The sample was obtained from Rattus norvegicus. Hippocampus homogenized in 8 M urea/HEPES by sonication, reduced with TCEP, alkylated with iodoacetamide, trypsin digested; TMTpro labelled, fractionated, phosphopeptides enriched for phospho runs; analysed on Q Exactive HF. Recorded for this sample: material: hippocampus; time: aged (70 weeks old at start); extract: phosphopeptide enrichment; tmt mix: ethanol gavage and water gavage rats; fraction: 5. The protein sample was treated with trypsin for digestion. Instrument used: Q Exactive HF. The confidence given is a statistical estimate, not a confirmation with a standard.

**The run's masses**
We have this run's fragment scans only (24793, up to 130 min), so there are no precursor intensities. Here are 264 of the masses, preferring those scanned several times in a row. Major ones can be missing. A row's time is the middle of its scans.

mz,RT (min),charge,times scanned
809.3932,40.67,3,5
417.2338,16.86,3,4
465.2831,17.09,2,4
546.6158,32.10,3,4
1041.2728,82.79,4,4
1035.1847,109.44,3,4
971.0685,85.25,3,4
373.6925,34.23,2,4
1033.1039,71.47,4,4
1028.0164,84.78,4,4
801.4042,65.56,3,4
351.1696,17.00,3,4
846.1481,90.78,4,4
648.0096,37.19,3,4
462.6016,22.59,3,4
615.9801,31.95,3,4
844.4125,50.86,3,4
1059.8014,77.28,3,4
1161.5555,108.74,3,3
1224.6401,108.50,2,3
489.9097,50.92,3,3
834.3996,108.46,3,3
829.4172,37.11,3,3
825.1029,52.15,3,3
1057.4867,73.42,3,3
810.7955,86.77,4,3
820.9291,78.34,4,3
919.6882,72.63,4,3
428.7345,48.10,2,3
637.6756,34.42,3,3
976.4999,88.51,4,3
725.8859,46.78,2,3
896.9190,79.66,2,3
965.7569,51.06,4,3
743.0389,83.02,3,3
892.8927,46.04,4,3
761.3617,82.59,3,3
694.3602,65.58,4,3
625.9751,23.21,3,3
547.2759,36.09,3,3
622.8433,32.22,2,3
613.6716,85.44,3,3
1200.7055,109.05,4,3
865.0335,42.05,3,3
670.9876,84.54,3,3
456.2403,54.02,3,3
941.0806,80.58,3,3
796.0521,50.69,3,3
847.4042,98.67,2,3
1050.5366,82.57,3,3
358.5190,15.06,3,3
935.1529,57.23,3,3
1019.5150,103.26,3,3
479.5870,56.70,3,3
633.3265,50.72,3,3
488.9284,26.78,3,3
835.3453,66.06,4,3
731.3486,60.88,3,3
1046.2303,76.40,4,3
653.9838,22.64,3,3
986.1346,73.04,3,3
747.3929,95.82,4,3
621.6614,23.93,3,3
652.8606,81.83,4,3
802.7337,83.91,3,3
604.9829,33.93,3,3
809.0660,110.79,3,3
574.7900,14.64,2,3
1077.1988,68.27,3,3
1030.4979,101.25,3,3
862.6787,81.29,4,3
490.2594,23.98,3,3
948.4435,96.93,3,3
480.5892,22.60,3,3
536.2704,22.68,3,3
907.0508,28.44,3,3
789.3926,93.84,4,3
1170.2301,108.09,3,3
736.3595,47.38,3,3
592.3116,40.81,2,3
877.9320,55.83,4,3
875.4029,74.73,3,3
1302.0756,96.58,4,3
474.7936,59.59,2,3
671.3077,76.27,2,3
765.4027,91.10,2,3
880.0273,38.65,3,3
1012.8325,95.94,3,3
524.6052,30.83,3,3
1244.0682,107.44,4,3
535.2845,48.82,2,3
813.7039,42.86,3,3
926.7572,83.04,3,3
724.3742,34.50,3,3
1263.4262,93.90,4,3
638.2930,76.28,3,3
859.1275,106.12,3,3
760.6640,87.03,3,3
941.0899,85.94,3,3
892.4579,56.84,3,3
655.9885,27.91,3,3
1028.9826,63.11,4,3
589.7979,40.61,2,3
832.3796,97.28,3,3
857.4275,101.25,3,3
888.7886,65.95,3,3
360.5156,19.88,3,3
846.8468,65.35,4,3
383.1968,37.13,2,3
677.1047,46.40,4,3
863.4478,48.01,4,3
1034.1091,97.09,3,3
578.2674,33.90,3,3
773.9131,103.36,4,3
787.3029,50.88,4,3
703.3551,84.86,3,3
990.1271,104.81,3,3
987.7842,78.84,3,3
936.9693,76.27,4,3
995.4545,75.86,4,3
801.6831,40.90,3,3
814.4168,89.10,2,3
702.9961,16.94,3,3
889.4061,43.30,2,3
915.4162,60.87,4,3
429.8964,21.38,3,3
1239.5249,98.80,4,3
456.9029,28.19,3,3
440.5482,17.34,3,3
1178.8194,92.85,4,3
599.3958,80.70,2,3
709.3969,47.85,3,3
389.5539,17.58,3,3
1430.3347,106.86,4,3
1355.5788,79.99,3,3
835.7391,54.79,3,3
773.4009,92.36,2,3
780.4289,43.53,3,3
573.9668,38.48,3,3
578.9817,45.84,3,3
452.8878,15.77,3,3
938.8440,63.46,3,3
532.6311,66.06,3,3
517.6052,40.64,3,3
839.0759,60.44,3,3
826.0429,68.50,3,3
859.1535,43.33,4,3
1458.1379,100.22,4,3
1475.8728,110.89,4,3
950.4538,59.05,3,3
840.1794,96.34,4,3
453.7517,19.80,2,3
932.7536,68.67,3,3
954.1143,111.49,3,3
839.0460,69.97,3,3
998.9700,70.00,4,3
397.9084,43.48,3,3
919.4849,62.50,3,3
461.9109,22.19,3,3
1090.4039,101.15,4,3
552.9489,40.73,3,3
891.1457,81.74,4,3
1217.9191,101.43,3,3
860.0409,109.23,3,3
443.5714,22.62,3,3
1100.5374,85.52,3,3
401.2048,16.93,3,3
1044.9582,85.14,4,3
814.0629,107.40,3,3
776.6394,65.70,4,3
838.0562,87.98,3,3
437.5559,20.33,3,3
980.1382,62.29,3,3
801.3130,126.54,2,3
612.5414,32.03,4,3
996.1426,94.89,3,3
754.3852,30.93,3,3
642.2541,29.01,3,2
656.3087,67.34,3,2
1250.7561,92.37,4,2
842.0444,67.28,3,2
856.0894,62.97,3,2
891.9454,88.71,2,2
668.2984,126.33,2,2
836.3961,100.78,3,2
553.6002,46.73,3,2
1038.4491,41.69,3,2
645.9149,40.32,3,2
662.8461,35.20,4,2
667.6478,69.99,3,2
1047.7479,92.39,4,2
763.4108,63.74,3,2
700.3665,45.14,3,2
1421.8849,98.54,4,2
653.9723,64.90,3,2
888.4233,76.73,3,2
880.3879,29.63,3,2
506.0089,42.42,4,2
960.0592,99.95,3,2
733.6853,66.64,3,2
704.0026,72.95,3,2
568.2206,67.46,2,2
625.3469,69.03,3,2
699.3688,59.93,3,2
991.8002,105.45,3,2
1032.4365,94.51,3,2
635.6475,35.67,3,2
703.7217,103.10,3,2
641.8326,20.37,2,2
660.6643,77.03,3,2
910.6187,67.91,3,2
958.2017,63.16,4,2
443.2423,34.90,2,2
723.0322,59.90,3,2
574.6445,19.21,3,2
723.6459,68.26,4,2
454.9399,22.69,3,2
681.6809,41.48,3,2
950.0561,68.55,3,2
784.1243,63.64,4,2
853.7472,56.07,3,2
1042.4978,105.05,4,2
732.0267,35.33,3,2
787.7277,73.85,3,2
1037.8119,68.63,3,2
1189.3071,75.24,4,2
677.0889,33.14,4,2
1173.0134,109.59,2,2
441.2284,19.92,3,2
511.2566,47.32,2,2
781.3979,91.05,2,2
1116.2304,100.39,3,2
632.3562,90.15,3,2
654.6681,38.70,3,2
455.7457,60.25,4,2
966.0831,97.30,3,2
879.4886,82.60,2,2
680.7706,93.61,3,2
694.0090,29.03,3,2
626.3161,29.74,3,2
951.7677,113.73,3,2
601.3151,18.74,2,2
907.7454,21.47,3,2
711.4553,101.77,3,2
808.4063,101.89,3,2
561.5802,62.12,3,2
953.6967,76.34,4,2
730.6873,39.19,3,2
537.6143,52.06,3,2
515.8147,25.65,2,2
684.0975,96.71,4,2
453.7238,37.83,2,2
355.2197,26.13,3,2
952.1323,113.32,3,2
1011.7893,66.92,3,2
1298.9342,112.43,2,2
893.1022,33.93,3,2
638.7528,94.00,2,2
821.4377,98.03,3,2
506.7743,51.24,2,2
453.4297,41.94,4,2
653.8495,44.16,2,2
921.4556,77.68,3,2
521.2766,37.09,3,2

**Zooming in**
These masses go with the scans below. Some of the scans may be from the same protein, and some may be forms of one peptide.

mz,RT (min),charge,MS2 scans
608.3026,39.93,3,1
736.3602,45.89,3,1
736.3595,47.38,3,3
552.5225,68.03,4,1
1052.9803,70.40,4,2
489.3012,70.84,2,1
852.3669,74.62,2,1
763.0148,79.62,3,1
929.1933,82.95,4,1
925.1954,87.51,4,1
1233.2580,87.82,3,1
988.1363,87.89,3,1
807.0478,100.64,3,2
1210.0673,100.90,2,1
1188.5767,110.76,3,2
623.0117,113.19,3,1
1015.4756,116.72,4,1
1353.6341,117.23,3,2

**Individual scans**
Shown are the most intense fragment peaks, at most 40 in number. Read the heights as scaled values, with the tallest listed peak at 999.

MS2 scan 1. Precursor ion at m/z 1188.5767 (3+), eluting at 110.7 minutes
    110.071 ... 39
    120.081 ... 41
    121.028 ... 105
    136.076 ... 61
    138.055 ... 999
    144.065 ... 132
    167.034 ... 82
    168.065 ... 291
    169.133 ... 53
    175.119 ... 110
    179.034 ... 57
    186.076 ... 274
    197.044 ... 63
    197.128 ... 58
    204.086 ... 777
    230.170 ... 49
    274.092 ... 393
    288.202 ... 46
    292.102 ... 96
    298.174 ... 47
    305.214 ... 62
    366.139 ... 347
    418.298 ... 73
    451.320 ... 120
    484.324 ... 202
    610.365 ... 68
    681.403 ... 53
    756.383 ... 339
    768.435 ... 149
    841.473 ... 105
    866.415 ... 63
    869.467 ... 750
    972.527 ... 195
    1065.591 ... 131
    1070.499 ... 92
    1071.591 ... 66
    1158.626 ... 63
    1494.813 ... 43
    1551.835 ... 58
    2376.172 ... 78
Peak annotations:
- y1 +R, 175.12
- y2 +L, 288.20
- y4 +PV, 484.32
- y8, 866.42
- y10 +GF, 1070.50
- b4, 756.38
- b5 +I, 869.47
- b7 +PV, 1065.59
- b11, 1494.81
- b12 +G, 1551.84
- y6-98, 610.37
- y7-98, 681.40
- y8-98, 768.44
- y10-98, 972.53
- y11-98, 1071.59
- y12-98, 1158.63
- a5, 841.47
- int. PVT, 298.17
- imm. F, 120.08
- imm. Y, 136.08
- intact tag, 305.21
Peptide candidates:
* [TMTpro]-SYSNIPVTSLQGMNEGPNNSVGFSAGS[Phospho]PVLR	fairly confident

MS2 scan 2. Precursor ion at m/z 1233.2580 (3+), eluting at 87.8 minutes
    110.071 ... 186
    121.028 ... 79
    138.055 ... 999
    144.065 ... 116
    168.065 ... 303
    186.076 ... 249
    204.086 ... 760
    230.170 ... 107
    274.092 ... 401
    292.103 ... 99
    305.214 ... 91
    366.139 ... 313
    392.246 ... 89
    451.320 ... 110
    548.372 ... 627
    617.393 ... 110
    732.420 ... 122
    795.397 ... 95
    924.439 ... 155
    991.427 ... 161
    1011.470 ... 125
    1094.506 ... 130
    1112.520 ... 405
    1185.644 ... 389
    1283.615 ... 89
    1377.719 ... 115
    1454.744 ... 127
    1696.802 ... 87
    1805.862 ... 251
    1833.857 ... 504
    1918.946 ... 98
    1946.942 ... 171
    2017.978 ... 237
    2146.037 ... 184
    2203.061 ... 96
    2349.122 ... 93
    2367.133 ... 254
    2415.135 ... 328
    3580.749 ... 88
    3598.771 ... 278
Peak annotations:
- y1 +K[TMTpro], 451.32
- y2 +P, 548.37
- y8, 1283.62
- b1 +[TMTpro]-S, 392.25
- b5, 795.40
- b6 +E, 924.44
- b7 +S, 1011.47
- b8 +T, 1112.52
- b14, 1696.80
- b15 +H, 1833.86
- b16 +I, 1946.94
- b17 +A, 2017.98
- b18 +Q, 2146.04
- b19 +G, 2203.06
- b21 +PD, 2415.14
- y3-98, 617.39
- y4-98, 732.42
- y8-98, 1185.64
- y11-98, 1454.74
- b8-18, 1094.51
- a15, 1805.86
- a16, 1918.95
- imm. H, 110.07
- intact tag, 305.21
Peptide candidates:
* [TMTpro]-SASMNESTPTGITDHIAQGPDPNLEDS[Phospho]PK[TMTpro]	confident

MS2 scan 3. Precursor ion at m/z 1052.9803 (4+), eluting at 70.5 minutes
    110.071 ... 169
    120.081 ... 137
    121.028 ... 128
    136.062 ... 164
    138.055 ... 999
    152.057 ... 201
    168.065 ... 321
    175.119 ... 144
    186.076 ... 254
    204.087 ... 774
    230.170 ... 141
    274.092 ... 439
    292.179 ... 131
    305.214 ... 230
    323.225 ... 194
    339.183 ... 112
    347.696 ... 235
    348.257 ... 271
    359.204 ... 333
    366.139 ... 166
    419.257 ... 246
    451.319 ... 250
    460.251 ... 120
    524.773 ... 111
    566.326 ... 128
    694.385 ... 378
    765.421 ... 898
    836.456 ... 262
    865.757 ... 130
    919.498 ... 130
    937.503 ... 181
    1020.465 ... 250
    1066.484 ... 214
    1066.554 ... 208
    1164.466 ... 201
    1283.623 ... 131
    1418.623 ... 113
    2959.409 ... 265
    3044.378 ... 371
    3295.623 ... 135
Peak annotations:
- y1 +R, 175.12
- y3 +PS, 359.20
- y10, 1164.47
- b1 +[TMTpro]-N, 419.26
- b2 +F, 566.33
- b3 +Q, 694.39
- b4 +A, 765.42
- b5 +A, 836.46
- b6 +T, 937.50
- b7 +E, 1066.55
- y10-98, 1066.48
- b6-18, 919.50
- imm. H, 110.07
- imm. F, 120.08
- intact tag, 305.21
Peptide candidates:
* [TMTpro]-NFQAATEPISNSENIHNGSLEQTEEPETSSHS[Phospho]PSR	leaning
* [TMTpro]-NFQAATEPISNSENIHNGSLEQTEEPETSS[Phospho]HSPSR	doubtful
* [TMTpro]-NFQAATEPISNSENIHNGSLEQTEEPETS[Phospho]SHSPSR	doubtful
The site of the modification is ambiguous.

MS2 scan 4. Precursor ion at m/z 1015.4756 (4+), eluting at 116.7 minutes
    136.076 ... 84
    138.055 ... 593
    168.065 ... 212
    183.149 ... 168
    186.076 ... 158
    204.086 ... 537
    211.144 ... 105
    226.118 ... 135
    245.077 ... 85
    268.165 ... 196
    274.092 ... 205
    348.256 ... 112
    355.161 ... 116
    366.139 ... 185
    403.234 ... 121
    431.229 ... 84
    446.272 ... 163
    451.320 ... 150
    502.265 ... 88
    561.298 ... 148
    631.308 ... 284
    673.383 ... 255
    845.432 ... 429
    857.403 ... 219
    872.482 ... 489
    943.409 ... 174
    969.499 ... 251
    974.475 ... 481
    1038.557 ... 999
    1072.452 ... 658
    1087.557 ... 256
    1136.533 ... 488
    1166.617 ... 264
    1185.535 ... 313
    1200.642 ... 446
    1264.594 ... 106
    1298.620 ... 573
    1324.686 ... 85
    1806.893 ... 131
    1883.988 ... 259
Peak annotations:
- y4, 446.27
- y5 +D, 561.30
- y8 +PTL, 872.48
- y10 +PS[Phospho], 1136.53
- y12 +GA, 1264.59
- b6, 943.41
- b7 +E, 1072.45
- b8 +L, 1185.54
- b9 +L, 1298.62
- y10-98, 1038.56
- y12-98, 1166.62
- y14-98, 1324.69
- y19-98, 1806.89
- b4-98, 673.38
- b6-98, 845.43
- b7-98, 974.48
- b8-98, 1087.56
- b9-98, 1200.64
- int. LP-28, 183.15
- int. LP, 211.14
- int. PQ, 226.12
- int. DE, 245.08
- int. PLG, 268.17
- int. EPQ, 355.16
- int. PLGY, 431.23
- int. PLGYA, 502.27
- int. PLGYAE, 631.31
- imm. Y, 136.08
Peptide candidates:
* [TMTpro]-EGS[Phospho]LGDELLPLGYAEPEPQEGASAGAPS[Phospho]PTLDLASR	fairly confident

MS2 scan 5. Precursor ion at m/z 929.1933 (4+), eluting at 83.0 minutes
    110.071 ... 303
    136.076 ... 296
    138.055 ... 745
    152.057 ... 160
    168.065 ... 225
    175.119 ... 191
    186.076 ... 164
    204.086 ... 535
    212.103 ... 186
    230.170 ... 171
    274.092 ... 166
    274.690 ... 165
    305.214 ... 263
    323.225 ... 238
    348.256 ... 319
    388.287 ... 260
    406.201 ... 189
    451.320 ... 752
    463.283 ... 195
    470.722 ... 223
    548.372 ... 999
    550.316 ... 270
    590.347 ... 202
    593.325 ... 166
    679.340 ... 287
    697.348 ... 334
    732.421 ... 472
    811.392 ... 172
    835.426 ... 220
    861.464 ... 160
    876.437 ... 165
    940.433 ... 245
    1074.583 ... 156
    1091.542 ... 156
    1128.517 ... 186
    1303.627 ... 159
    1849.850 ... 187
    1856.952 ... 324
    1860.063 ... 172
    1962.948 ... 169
Compared with scan 2, the neutral mass is about 15.99 Da heavier. Recurring here: that scan's y1 and y2. Moved by the same mass: that scan's b5 to 811.39, b6 to 940.43, b8 to 1128.52, b15 to 1849.85, b16 to 1962.95.
Peak annotations:
- y1 +K[TMTpro], 451.32
- y2 +P, 548.37
- y2^2+, 274.69
- b2 +[TMTpro]-SA, 463.28
- b3 +S, 550.32
- b4 +M[Oxidation], 697.35
- b5 +N, 811.39
- b6 +E, 940.43
- b8 +ST, 1128.52
- b15, 1849.85
- b16 +I, 1962.95
- y4-98, 732.42
- y5-98, 861.46
- y8-98^2+, 593.33
- b4-18, 679.34
- b6-64, 876.44
- int. PN, 212.10
- imm. H, 110.07
- intact tag, 305.21
Peptide candidates:
* [TMTpro]-SASM[Oxidation]NESTPTGITDHIAQGPDPNLEDS[Phospho]PK[TMTpro]	fairly confident

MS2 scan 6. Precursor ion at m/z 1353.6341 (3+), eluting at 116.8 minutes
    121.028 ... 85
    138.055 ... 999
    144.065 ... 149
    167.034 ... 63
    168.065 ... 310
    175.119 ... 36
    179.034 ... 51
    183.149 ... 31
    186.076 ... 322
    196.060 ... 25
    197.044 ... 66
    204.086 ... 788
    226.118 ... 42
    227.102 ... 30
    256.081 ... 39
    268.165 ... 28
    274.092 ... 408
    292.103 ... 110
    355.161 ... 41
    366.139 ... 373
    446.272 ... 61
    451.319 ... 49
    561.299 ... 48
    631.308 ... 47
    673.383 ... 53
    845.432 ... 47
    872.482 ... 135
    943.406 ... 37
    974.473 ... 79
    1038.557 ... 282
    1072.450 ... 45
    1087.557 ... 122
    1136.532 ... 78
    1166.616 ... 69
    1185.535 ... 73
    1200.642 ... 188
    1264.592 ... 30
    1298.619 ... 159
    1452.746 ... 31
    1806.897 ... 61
Same neutral mass as scan 4, in a different charge state and at about the same time. Recurring here: that scan's b7, b8, b9, y4, y5, y8, y10 and y12.
Peak annotations:
- y1 +R, 175.12
- y4 +LAS, 446.27
- y5 +D, 561.30
- y8 +PTL, 872.48
- y10 +PS[Phospho], 1136.53
- y12 +GA, 1264.59
- b6, 943.41
- b7 +E, 1072.45
- b8 +L, 1185.54
- b9 +L, 1298.62
- y10-98, 1038.56
- y12-98, 1166.62
- y16-98, 1452.75
- y19-98, 1806.90
- b4-98, 673.38
- b6-98, 845.43
- b7-98, 974.47
- b8-98, 1087.56
- b9-98, 1200.64
- int. GAP, 226.12
- int. PLG, 268.17
- int. EPQ, 355.16
- int. PLGYAE, 631.31
Peptide candidates:
* [TMTpro]-EGS[Phospho]LGDELLPLGYAEPEPQEGASAGAPS[Phospho]PTLDLASR	fairly confident

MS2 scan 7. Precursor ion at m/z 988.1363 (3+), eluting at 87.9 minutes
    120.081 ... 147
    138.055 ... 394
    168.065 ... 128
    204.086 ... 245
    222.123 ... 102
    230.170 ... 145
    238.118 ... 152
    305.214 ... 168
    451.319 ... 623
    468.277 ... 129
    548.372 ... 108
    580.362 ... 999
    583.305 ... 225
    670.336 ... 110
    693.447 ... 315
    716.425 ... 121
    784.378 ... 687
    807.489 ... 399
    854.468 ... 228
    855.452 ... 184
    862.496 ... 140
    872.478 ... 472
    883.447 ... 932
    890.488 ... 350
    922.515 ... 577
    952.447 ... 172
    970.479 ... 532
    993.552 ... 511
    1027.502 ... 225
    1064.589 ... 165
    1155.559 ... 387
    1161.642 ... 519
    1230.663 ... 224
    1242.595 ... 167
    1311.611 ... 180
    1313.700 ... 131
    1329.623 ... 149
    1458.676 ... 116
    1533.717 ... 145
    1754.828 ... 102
Peak annotations:
- y1 +K[TMTpro], 451.32
- y2 +E, 580.36
- y3 +I, 693.45
- y4 +N, 807.49
- y5 +D, 922.52
- y6 +A, 993.55
- y7 +A, 1064.59
- y8 +P, 1161.64
- b1 +[TMTpro]-Y, 468.28
- b2 +D, 583.31
- b3 +S, 670.34
- b4 +N, 784.38
- b5 +V, 883.45
- b6 +S, 970.48
- b7 +G, 1027.50
- b8 +Q, 1155.56
- b9 +S, 1242.60
- b10 +S, 1329.62
- b12 +FG, 1533.72
- y9-98, 1230.66
- b10-18, 1311.61
- b11-18, 1458.68
- a5, 855.45
- imm. F, 120.08
- intact tag, 305.21
Peptide candidates:
* [TMTpro]-YDSNVSGQSSFGTS[Phospho]PAADNIEK[TMTpro]	confident

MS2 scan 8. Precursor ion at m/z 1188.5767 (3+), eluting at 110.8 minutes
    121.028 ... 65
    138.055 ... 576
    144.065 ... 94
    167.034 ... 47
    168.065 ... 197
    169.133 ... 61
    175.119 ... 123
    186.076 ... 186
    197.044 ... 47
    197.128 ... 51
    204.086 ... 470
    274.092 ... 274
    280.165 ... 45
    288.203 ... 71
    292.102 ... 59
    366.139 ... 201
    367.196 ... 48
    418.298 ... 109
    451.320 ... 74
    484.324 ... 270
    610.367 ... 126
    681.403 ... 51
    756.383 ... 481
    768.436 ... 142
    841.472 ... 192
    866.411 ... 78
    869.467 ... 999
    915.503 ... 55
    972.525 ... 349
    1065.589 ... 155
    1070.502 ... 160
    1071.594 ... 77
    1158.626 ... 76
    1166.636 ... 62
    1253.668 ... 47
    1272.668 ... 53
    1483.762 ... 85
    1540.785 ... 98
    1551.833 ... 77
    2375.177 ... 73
Same precursor as scan 1 and at about the same time. Shared peaks include scan 1's b5, b7, b12, y1, y2, y4, y8 and y10.
Peak annotations:
- y1 +R, 175.12
- y2 +L, 288.20
- y4 +PV, 484.32
- y8, 866.41
- y10 +GF, 1070.50
- b4, 756.38
- b5 +I, 869.47
- b7 +PV, 1065.59
- b8 +T, 1166.64
- b9 +S, 1253.67
- b12 +LQG, 1551.83
- y6-98, 610.37
- y7-98, 681.40
- y8-98, 768.44
- y9-98, 915.50
- y10-98, 972.53
- y11-98, 1071.59
- y12-98, 1158.63
- y13-98, 1272.67
- y15-98, 1483.76
- y16-98, 1540.79
- a5, 841.47
- int. PV-28, 169.13
- int. PV, 197.13
Peptide candidates:
* [TMTpro]-SYSNIPVTSLQGMNEGPNNSVGFSAGS[Phospho]PVLR	confident

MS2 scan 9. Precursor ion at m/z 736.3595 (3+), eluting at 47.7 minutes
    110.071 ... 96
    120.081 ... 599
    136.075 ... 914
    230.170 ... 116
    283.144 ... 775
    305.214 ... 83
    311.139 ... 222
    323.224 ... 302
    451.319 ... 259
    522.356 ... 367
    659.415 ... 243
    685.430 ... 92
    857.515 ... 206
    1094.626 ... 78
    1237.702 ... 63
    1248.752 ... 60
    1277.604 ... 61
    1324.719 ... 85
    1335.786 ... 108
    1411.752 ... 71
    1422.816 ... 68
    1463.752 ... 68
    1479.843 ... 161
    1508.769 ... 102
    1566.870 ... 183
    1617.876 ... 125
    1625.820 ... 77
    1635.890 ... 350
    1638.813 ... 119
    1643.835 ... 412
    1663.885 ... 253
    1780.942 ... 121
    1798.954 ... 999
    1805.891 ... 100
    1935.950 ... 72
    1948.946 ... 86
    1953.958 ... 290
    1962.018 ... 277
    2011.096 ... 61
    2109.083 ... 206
Peak annotations:
- y1 +K[TMTpro], 451.32
- y2 +A, 522.36
- y3 +H, 659.42
- y5 +PT, 857.52
- imm. H, 110.07
- imm. F, 120.08
- imm. Y, 136.08
- intact tag, 305.21
Peptide candidates:
* [TMTpro]-FY[Phospho]YSSGSSSPTHAK[TMTpro]	doubtful
* [TMTpro]-FYY[Phospho]SSGSSSPTHAK[TMTpro]	doubtful
* [TMTpro]-FYYS[Phospho]SGSSSPTHAK[TMTpro]	doubtful
* [TMTpro]-FYYSSGSSS[Phospho]PTHAK[TMTpro]	doubtful
The site of the modification is ambiguous.

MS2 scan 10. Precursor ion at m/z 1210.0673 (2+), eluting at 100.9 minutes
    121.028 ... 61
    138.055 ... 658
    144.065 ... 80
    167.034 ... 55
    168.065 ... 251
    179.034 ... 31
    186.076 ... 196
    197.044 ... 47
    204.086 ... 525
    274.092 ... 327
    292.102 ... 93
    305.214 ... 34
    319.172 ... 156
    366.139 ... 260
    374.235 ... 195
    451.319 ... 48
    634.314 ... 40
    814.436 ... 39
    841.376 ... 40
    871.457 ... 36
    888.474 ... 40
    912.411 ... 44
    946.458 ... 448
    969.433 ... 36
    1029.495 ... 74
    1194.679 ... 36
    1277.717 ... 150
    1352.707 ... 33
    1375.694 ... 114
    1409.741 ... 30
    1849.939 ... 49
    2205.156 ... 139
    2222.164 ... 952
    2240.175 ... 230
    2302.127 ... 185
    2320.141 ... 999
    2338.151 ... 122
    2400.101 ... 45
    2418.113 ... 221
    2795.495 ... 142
Peak annotations:
- y3 +GSR, 319.17
- y6 +SLD, 634.31
- y9 +PSQ, 946.46
- b6, 841.38
- b7 +A, 912.41
- b8 +G, 969.43
- y10-98, 1029.50
- y13-98, 1352.71
- y14-98, 1409.74
- y20-98, 1849.94
- b7-98, 814.44
- b8-98, 871.46
- b11-98, 1194.68
- b12-98, 1375.69
- intact tag, 305.21
Peptide candidates:
* [TMTpro]-S[Phospho]PSGGAAGPLLT[Phospho]PSQSLDGSR	fairly confident

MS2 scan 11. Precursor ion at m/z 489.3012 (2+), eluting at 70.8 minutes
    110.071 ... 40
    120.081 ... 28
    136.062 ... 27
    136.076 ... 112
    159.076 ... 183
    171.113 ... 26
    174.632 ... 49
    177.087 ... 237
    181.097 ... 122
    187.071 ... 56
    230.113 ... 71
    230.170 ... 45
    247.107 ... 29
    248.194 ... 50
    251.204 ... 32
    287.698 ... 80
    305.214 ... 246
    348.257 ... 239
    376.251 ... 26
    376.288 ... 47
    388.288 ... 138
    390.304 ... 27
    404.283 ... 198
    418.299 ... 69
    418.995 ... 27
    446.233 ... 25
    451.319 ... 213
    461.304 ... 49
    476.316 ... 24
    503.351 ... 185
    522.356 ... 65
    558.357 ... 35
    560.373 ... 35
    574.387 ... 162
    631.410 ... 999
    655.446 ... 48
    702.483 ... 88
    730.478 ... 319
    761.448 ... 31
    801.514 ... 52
Peak annotations:
- y2 +SA, 177.09
- b1 +[TMTpro]-V, 404.28
- b2 +V, 503.35
- b3 +A, 574.39
- b4 +G, 631.41
- b5 +V, 730.48
- b6 +A, 801.51
- y2-18, 159.08
- y3-18, 230.11
- a1, 376.29
- a5, 702.48
- int. VA, 171.11
- intact tag, 305.21
Peptide candidates:
* [TMTpro]-VVAGVASA	confident

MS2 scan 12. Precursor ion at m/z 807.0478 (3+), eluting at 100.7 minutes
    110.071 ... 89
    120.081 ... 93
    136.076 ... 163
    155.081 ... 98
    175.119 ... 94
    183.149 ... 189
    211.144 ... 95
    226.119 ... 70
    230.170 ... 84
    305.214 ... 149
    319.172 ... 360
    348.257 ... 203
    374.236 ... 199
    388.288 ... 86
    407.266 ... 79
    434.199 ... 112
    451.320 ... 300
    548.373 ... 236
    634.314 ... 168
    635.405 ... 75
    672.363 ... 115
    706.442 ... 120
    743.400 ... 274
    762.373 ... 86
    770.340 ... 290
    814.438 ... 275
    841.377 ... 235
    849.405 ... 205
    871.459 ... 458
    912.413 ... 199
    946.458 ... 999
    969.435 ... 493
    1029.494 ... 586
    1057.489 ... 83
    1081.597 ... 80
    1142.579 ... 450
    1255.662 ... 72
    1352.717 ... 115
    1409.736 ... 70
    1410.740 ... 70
The same neutral mass as scan 10, at another charge and at about the same time. Recurring here: that scan's b6, b7, b8, y3, y6 and y9.
Peak annotations:
- y1 +R, 175.12
- y3 +GS, 319.17
- y4 +D, 434.20
- y6 +SL, 634.31
- y7 +Q, 762.37
- y8 +S, 849.41
- y9 +P, 946.46
- b5, 770.34
- b6 +A, 841.38
- b7 +A, 912.41
- b8 +G, 969.44
- y10-98, 1029.49
- y11-98, 1142.58
- y12-98, 1255.66
- y13-98, 1352.72
- y14-98, 1409.74
- b5-98, 672.36
- b6-98, 743.40
- b7-98, 814.44
- b8-98, 871.46
- b10-98, 1081.60
- int. GP, 155.08
- int. PL-28, 183.15
- int. PL, 211.14
- int. AGP, 226.12
- intact tag, 305.21
- y14-98 isotope, 1410.74
Peptide candidates:
* [TMTpro]-S[Phospho]PSGGAAGPLLT[Phospho]PSQSLDGSR	fairly confident

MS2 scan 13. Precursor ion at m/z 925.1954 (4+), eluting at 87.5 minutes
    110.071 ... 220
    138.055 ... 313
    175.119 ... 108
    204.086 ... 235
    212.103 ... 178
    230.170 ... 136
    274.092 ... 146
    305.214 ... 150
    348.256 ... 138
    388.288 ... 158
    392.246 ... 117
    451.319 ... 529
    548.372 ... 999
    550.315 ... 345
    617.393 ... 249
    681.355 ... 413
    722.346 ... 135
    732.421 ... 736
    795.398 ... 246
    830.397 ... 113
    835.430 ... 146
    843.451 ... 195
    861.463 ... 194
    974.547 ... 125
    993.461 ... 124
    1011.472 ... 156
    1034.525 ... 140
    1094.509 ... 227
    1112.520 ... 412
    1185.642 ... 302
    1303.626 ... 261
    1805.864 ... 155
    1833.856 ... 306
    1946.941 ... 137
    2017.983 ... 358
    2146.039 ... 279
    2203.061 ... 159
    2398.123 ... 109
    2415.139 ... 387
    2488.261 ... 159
The same neutral mass as scan 2, in a different charge state and at about the same time. The peaks in common include that scan's b15, b16, b17, b18, b19, b21, y1 and y2.
Peak annotations:
- y1 +K[TMTpro], 451.32
- y2 +P, 548.37
- y4 +DS[Phospho], 830.40
- b1 +[TMTpro]-S, 392.25
- b3 +AS, 550.32
- b4 +M, 681.36
- b5 +N, 795.40
- b7 +ES, 1011.47
- b8 +T, 1112.52
- b15, 1833.86
- b16 +I, 1946.94
- b17 +A, 2017.98
- b18 +Q, 2146.04
- b19 +G, 2203.06
- b21 +PD, 2415.14
- y3-98, 617.39
- y4-98, 732.42
- y5-98, 861.46
- y6-98, 974.55
- y8-98, 1185.64
- y21-98, 2488.26
- b7-18, 993.46
- b8-18, 1094.51
- b21-17, 2398.12
- a15, 1805.86
- int. PN, 212.10
- imm. H, 110.07
- intact tag, 305.21
Peptide candidates:
* [TMTpro]-SASMNESTPTGITDHIAQGPDPNLEDS[Phospho]PK[TMTpro]	confident

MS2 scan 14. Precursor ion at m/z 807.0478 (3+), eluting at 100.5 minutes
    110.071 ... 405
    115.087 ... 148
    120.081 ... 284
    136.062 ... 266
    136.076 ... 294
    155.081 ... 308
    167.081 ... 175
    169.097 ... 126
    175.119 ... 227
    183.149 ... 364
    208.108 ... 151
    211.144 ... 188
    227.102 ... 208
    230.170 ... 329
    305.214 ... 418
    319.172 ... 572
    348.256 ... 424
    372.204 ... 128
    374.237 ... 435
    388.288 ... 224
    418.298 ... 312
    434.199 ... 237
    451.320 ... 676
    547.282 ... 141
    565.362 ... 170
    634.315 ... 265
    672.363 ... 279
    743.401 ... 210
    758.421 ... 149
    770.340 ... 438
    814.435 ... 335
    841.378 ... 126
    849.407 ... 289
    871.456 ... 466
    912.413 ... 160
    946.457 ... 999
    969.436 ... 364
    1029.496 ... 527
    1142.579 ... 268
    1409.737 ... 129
Same precursor as scan 12 and at about the same time. The peaks in common include that scan's b7, b8, y1, y3, y4, y6, y8 and y9.
Peak annotations:
- y1 +R, 175.12
- y3 +GS, 319.17
- y4 +D, 434.20
- y5 +L, 547.28
- y6 +S, 634.32
- y8 +SQ, 849.41
- y9 +P, 946.46
- b5, 770.34
- b6 +A, 841.38
- b7 +A, 912.41
- b8 +G, 969.44
- y10-98, 1029.50
- y11-98, 1142.58
- y14-98, 1409.74
- b5-98, 672.36
- b6-98, 743.40
- b7-98, 814.44
- b8-98, 871.46
- int. GP, 155.08
- int. PL-28, 183.15
- int. PL, 211.14
- intact tag, 305.21
Peptide candidates:
* [TMTpro]-S[Phospho]PSGGAAGPLLT[Phospho]PSQSLDGSR	fairly confident

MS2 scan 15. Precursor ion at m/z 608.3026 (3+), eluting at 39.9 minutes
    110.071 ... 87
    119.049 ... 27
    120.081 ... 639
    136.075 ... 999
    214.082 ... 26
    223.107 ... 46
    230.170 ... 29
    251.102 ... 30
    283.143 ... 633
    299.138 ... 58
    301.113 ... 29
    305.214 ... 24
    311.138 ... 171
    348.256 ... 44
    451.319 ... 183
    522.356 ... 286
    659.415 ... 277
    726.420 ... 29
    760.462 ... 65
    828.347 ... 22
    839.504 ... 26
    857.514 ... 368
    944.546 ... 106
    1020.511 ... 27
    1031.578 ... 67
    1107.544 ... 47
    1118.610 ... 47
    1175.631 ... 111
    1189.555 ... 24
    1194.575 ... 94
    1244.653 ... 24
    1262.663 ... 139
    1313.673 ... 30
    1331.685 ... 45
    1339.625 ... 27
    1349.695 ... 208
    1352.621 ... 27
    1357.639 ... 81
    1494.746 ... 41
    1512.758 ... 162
Peak annotations:
- y1 +K[TMTpro], 451.32
- y2 +A, 522.36
- y3 +H, 659.42
- y4 +T, 760.46
- y5 +P, 857.51
- y6 +S, 944.55
- y7 +S, 1031.58
- y8 +S, 1118.61
- y9 +G, 1175.63
- y10 +S, 1262.66
- y11 +S, 1349.70
- y12 +Y, 1512.76
- b2 +FY, 311.14
- y5-18, 839.50
- y10-18, 1244.65
- y11-18, 1331.69
- y12-18, 1494.75
- a2, 283.14
- int. YS-28, 223.11
- int. YS, 251.10
- imm. H, 110.07
- imm. F, 120.08
- imm. Y, 136.08
- intact tag, 305.21
Peptide candidates:
* FYYSSGSSSPTHAK[TMTpro]	confident

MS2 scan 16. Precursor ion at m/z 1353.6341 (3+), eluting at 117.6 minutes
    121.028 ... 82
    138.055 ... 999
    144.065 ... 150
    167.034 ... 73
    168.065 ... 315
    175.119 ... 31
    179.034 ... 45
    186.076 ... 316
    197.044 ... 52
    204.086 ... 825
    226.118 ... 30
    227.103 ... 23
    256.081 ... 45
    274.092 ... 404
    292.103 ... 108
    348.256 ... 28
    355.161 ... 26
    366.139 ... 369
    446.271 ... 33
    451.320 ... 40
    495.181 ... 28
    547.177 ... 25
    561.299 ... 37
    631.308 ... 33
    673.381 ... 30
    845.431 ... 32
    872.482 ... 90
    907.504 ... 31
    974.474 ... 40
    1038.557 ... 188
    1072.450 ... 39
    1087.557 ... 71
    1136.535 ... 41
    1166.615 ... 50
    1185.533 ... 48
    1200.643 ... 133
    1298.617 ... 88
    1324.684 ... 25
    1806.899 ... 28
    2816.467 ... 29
The same precursor as scan 6. The peaks in common include scan 6's b7, b8, b9, y1, y4, y5, y8 and y10.
Peak annotations:
- y1 +R, 175.12
- y4 +LAS, 446.27
- y5 +D, 561.30
- y8 +PTL, 872.48
- y10 +PS[Phospho], 1136.54
- b7, 1072.45
- b8 +L, 1185.53
- b9 +L, 1298.62
- y10-98, 1038.56
- y12-98, 1166.62
- y14-98, 1324.68
- y19-98, 1806.90
- b4-98, 673.38
- b6-98, 845.43
- b7-98, 974.47
- b8-98, 1087.56
- b9-98, 1200.64
Peptide candidates:
* [TMTpro]-EGS[Phospho]LGDELLPLGYAEPEPQEGASAGAPS[Phospho]PTLDLASR	fairly confident

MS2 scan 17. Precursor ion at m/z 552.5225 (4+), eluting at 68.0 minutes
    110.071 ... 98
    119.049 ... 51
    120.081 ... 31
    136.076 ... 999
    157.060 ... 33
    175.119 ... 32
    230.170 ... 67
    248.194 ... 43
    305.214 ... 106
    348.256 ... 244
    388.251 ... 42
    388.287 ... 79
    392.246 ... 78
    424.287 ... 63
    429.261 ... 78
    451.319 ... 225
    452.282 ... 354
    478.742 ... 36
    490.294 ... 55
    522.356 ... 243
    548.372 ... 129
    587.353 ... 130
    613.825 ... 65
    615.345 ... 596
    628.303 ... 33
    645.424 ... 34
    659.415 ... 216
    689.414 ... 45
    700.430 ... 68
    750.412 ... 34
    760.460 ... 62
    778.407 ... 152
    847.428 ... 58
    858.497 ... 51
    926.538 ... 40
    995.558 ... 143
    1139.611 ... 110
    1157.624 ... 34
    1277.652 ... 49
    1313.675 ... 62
Against scan 15, this peptide measures about 384.17 Da heavier. Shared peaks include that scan's y1, y2, y3 and y4.
Peak annotations:
- y1 +K[TMTpro], 451.32
- y2 +A, 522.36
- y3 +H, 659.42
- y4 +T, 760.46
- y5^2+ +P, 429.26
- y9^2+, 628.30
- b1 +[TMTpro]-F, 452.28
- b2 +Y, 615.35
- b3 +Y, 778.41
- y6-98, 926.54
- y9-98, 1157.62
- b4-18, 847.43
- a1, 424.29
- a2, 587.35
- a3, 750.41
- imm. H, 110.07
- imm. F, 120.08
- imm. Y, 136.08
- intact tag, 305.21
Peptide candidates:
* [TMTpro]-FYYSSGSSS[Phospho]PTHAK[TMTpro]	leaning
* [TMTpro]-FYYSSGSS[Phospho]SPTHAK[TMTpro]	doubtful
* [TMTpro]-FYYSSGS[Phospho]SSPTHAK[TMTpro]	doubtful
The site of the modification is ambiguous.

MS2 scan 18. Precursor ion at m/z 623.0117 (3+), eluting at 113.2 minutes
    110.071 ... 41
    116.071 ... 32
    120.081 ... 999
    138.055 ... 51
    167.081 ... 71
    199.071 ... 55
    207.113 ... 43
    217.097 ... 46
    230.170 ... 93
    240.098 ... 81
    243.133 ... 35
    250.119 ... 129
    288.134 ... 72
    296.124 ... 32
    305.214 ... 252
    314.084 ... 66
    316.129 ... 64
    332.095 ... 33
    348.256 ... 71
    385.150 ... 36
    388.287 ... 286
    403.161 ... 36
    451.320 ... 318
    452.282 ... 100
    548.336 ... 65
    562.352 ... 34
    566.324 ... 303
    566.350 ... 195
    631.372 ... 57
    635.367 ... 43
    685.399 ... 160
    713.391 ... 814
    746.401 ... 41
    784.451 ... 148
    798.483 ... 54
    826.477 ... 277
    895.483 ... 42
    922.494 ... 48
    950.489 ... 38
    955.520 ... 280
Peak annotations:
- y1 +K[TMTpro], 451.32
- y2 +D, 566.35
- y4 +AF, 784.45
- b1 +[TMTpro]-F, 452.28
- b2 +N, 566.32
- b3 +F, 713.39
- b4 +L, 826.48
- b5 +E, 955.52
- y2-18, 548.34
- y5-17, 895.48
- a3, 685.40
- a4, 798.48
- int. LE, 243.13
- imm. F, 120.08
- intact tag, 305.21
Peptide candidates:
* [TMTpro]-FNFLEQAFDK[TMTpro]	confident

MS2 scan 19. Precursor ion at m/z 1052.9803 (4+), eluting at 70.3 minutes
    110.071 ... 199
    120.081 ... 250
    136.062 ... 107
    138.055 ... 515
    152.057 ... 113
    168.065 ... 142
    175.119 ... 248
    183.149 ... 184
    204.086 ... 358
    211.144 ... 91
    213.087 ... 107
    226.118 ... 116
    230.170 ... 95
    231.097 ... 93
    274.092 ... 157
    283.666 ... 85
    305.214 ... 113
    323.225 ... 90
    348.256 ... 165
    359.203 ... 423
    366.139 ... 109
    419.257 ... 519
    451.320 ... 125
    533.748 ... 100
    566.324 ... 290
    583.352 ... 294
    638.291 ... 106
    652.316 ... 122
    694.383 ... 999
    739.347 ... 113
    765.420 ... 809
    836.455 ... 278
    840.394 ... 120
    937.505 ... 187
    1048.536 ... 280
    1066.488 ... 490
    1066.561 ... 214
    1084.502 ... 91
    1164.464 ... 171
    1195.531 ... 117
Peak annotations:
- y1 +R, 175.12
- y3 +PS, 359.20
- y10, 1164.46
- b1 +[TMTpro]-N, 419.26
- b2 +F, 566.32
- b3 +Q, 694.38
- b4 +A, 765.42
- b5 +A, 836.46
- b6 +T, 937.51
- y6-98, 652.32
- y7-98, 739.35
- y8-98, 840.39
- y10-98, 1066.49
- y10-98^2+, 533.75
- y11-98, 1195.53
- b7-18, 1048.54
- int. PI-28, 183.15
- int. PI, 211.14
- int. TE-18, 213.09
- int. TE, 231.10
- imm. H, 110.07
- imm. F, 120.08
- intact tag, 305.21
Peptide candidates:
* [TMTpro]-NFQAATEPISNSENIHNGSLEQTEEPETSSHS[Phospho]PSR	leaning
* [TMTpro]-NFQAATEPISNSENIHNGSLEQTEEPETSS[Phospho]HSPSR	doubtful
The site of the modification is ambiguous.

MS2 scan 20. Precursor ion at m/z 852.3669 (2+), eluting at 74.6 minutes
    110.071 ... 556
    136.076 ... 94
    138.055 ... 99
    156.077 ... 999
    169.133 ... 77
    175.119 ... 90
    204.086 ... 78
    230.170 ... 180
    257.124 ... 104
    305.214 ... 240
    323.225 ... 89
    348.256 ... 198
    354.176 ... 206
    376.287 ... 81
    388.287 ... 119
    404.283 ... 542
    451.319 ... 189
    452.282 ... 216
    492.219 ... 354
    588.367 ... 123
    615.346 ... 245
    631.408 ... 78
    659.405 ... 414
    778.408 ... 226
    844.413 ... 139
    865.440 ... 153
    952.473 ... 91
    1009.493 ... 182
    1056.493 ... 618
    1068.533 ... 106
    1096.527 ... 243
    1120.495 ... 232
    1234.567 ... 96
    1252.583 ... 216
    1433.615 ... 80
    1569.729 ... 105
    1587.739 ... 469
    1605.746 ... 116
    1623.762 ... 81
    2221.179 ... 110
Peak annotations:
- y1 +H, 156.08
- y2 +T, 257.12
- y3 +P, 354.18
- b1 +[TMTpro]-F, 452.28
- b2 +Y, 615.35
- b3 +Y, 778.41
- b4 +S, 865.44
- b5 +S, 952.47
- b6 +G, 1009.49
- b7 +S, 1096.53
- b9-98, 1252.58
- a7, 1068.53
- imm. H, 110.07
- imm. Y, 136.08
- intact tag, 305.21
Peptide candidates:
* [TMTpro]-FYYSSGSSS[Phospho]PTH	fairly confident
* [TMTpro]-FYYSSGSS[Phospho]SPTH	doubtful
The site of the modification is ambiguous.

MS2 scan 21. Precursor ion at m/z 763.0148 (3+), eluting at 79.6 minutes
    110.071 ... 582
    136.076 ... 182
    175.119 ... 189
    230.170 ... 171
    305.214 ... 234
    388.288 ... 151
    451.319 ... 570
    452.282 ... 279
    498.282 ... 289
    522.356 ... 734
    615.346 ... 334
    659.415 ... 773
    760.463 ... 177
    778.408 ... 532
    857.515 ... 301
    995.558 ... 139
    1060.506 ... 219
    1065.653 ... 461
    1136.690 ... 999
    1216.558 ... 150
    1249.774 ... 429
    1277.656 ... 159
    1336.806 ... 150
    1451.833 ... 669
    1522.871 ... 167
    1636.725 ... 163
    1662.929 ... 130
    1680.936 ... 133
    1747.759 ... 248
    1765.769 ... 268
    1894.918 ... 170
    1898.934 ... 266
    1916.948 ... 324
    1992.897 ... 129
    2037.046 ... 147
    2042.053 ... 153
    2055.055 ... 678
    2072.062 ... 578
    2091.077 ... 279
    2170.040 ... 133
Peak annotations:
- y1 +K[TMTpro], 451.32
- y2 +A, 522.36
- y3 +H, 659.42
- y4 +T, 760.46
- y5 +P, 857.52
- b1 +[TMTpro]-F, 452.28
- b2 +Y, 615.35
- b3 +Y, 778.41
- imm. H, 110.07
- imm. Y, 136.08
- intact tag, 305.21
Peptide candidates:
* [TMTpro]-FYYSS[Phospho]GSSS[Phospho]PTHAK[TMTpro]	doubtful
* [TMTpro]-FYYSSGSS[Phospho]S[Phospho]PTHAK[TMTpro]	doubtful
* [TMTpro]-FYYS[Phospho]SGSSS[Phospho]PTHAK[TMTpro]	doubtful
* [TMTpro]-FYYSSGS[Phospho]SS[Phospho]PTHAK[TMTpro]	doubtful
The site of the modification is ambiguous.

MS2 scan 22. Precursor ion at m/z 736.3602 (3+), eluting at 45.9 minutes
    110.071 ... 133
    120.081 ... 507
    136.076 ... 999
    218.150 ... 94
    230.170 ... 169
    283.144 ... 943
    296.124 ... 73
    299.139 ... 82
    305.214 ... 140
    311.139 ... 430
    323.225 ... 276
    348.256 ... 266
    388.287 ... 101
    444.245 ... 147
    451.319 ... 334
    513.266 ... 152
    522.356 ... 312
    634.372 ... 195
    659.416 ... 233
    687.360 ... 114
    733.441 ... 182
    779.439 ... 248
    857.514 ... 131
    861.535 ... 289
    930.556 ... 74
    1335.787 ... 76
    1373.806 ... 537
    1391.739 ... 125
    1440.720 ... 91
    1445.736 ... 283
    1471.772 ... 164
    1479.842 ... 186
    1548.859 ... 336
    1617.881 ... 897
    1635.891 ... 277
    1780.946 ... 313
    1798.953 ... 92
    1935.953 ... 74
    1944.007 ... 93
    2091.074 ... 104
Peak annotations:
- y1 +K[TMTpro], 451.32
- y2 +A, 522.36
- y3 +H, 659.42
- y5 +PT, 857.51
- imm. H, 110.07
- imm. F, 120.08
- imm. Y, 136.08
- intact tag, 305.21
Peptide candidates:
* [TMTpro]-FY[Phospho]YSSGSSSPTHAK[TMTpro]	doubtful
* [TMTpro]-FYY[Phospho]SSGSSSPTHAK[TMTpro]	doubtful
* [TMTpro]-FYYS[Phospho]SGSSSPTHAK[TMTpro]	doubtful
* [TMTpro]-FYYSSGSSS[Phospho]PTHAK[TMTpro]	doubtful
The site of the modification is ambiguous.

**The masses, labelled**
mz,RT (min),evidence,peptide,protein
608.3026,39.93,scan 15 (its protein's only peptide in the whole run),FYYSSGSSSPTHAK[TMTpro],Cldn11 (rests on one peptide)
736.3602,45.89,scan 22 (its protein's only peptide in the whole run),[TMTpro]-FY[Phospho]YSSGSSSPTHAK[TMTpro] (only a guess),"Cldn11, if the peptide is right (rests on one peptide)"
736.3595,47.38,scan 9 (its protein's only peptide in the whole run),[TMTpro]-FY[Phospho]YSSGSSSPTHAK[TMTpro] (only a guess),"Cldn11, if the peptide is right (rests on one peptide)"
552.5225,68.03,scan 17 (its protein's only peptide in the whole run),[TMTpro]-FYYSSGSSS[Phospho]PTHAK[TMTpro] (site uncertain),Cldn11 (rests on one peptide)
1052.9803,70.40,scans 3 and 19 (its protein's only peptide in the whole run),[TMTpro]-NFQAATEPISNSENIHNGSLEQTEEPETSSHS[Phospho]PSR (site uncertain),Fam193a (rests on one peptide)
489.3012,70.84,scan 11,[TMTpro]-VVAGVASA,Hbb (or a close relative)
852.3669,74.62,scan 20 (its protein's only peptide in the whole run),[TMTpro]-FYYSSGSSS[Phospho]PTH (site uncertain),Cldn11 (rests on one peptide)
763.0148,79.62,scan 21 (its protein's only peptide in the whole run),[TMTpro]-FYYSS[Phospho]GSSS[Phospho]PTHAK[TMTpro] (only a guess),"Cldn11, if the peptide is right (rests on one peptide)"
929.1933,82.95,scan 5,[TMTpro]-SASM[Oxidation]NESTPTGITDHIAQGPDPNLEDS[Phospho]PK[TMTpro],Ociad1
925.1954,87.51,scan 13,[TMTpro]-SASMNESTPTGITDHIAQGPDPNLEDS[Phospho]PK[TMTpro],Ociad1
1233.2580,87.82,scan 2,[TMTpro]-SASMNESTPTGITDHIAQGPDPNLEDS[Phospho]PK[TMTpro],Ociad1
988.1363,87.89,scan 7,[TMTpro]-YDSNVSGQSSFGTS[Phospho]PAADNIEK[TMTpro],Ociad1
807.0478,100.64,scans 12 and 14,[TMTpro]-S[Phospho]PSGGAAGPLLT[Phospho]PSQSLDGSR,Kctd12
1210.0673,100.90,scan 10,[TMTpro]-S[Phospho]PSGGAAGPLLT[Phospho]PSQSLDGSR,Kctd12
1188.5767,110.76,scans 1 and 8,[TMTpro]-SYSNIPVTSLQGMNEGPNNSVGFSAGS[Phospho]PVLR,Ncoa1
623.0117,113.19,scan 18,[TMTpro]-FNFLEQAFDK[TMTpro],Kctd12
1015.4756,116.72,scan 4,[TMTpro]-EGS[Phospho]LGDELLPLGYAEPEPQEGASAGAPS[Phospho]PTLDLASR,Kctd12
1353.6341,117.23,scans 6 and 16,[TMTpro]-EGS[Phospho]LGDELLPLGYAEPEPQEGASAGAPS[Phospho]PTLDLASR,Kctd12

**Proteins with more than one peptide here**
- Scans 2, 5, 7 and 13: 2 peptides of OCIA domain-containing protein 1 (Ociad1, Q5XIG4). These scans cover residues 134-155 and 167-195 of its 247 residues.
- Scans 4, 6, 10, 12, 14, 16 and 18: 3 peptides of Potassium channel tetramerization domain containing 12 (Kctd12, A0A8I5Y7I2). These scans cover residues 151-207 and 276-285 of its 327 residues.
- Scans 15, 17 and 20: 2 peptides of Claudin-11 (Cldn11, Q99P82). These scans cover residues 190-203 of its 207 residues. Scans 9, 21 and 22 may belong here too.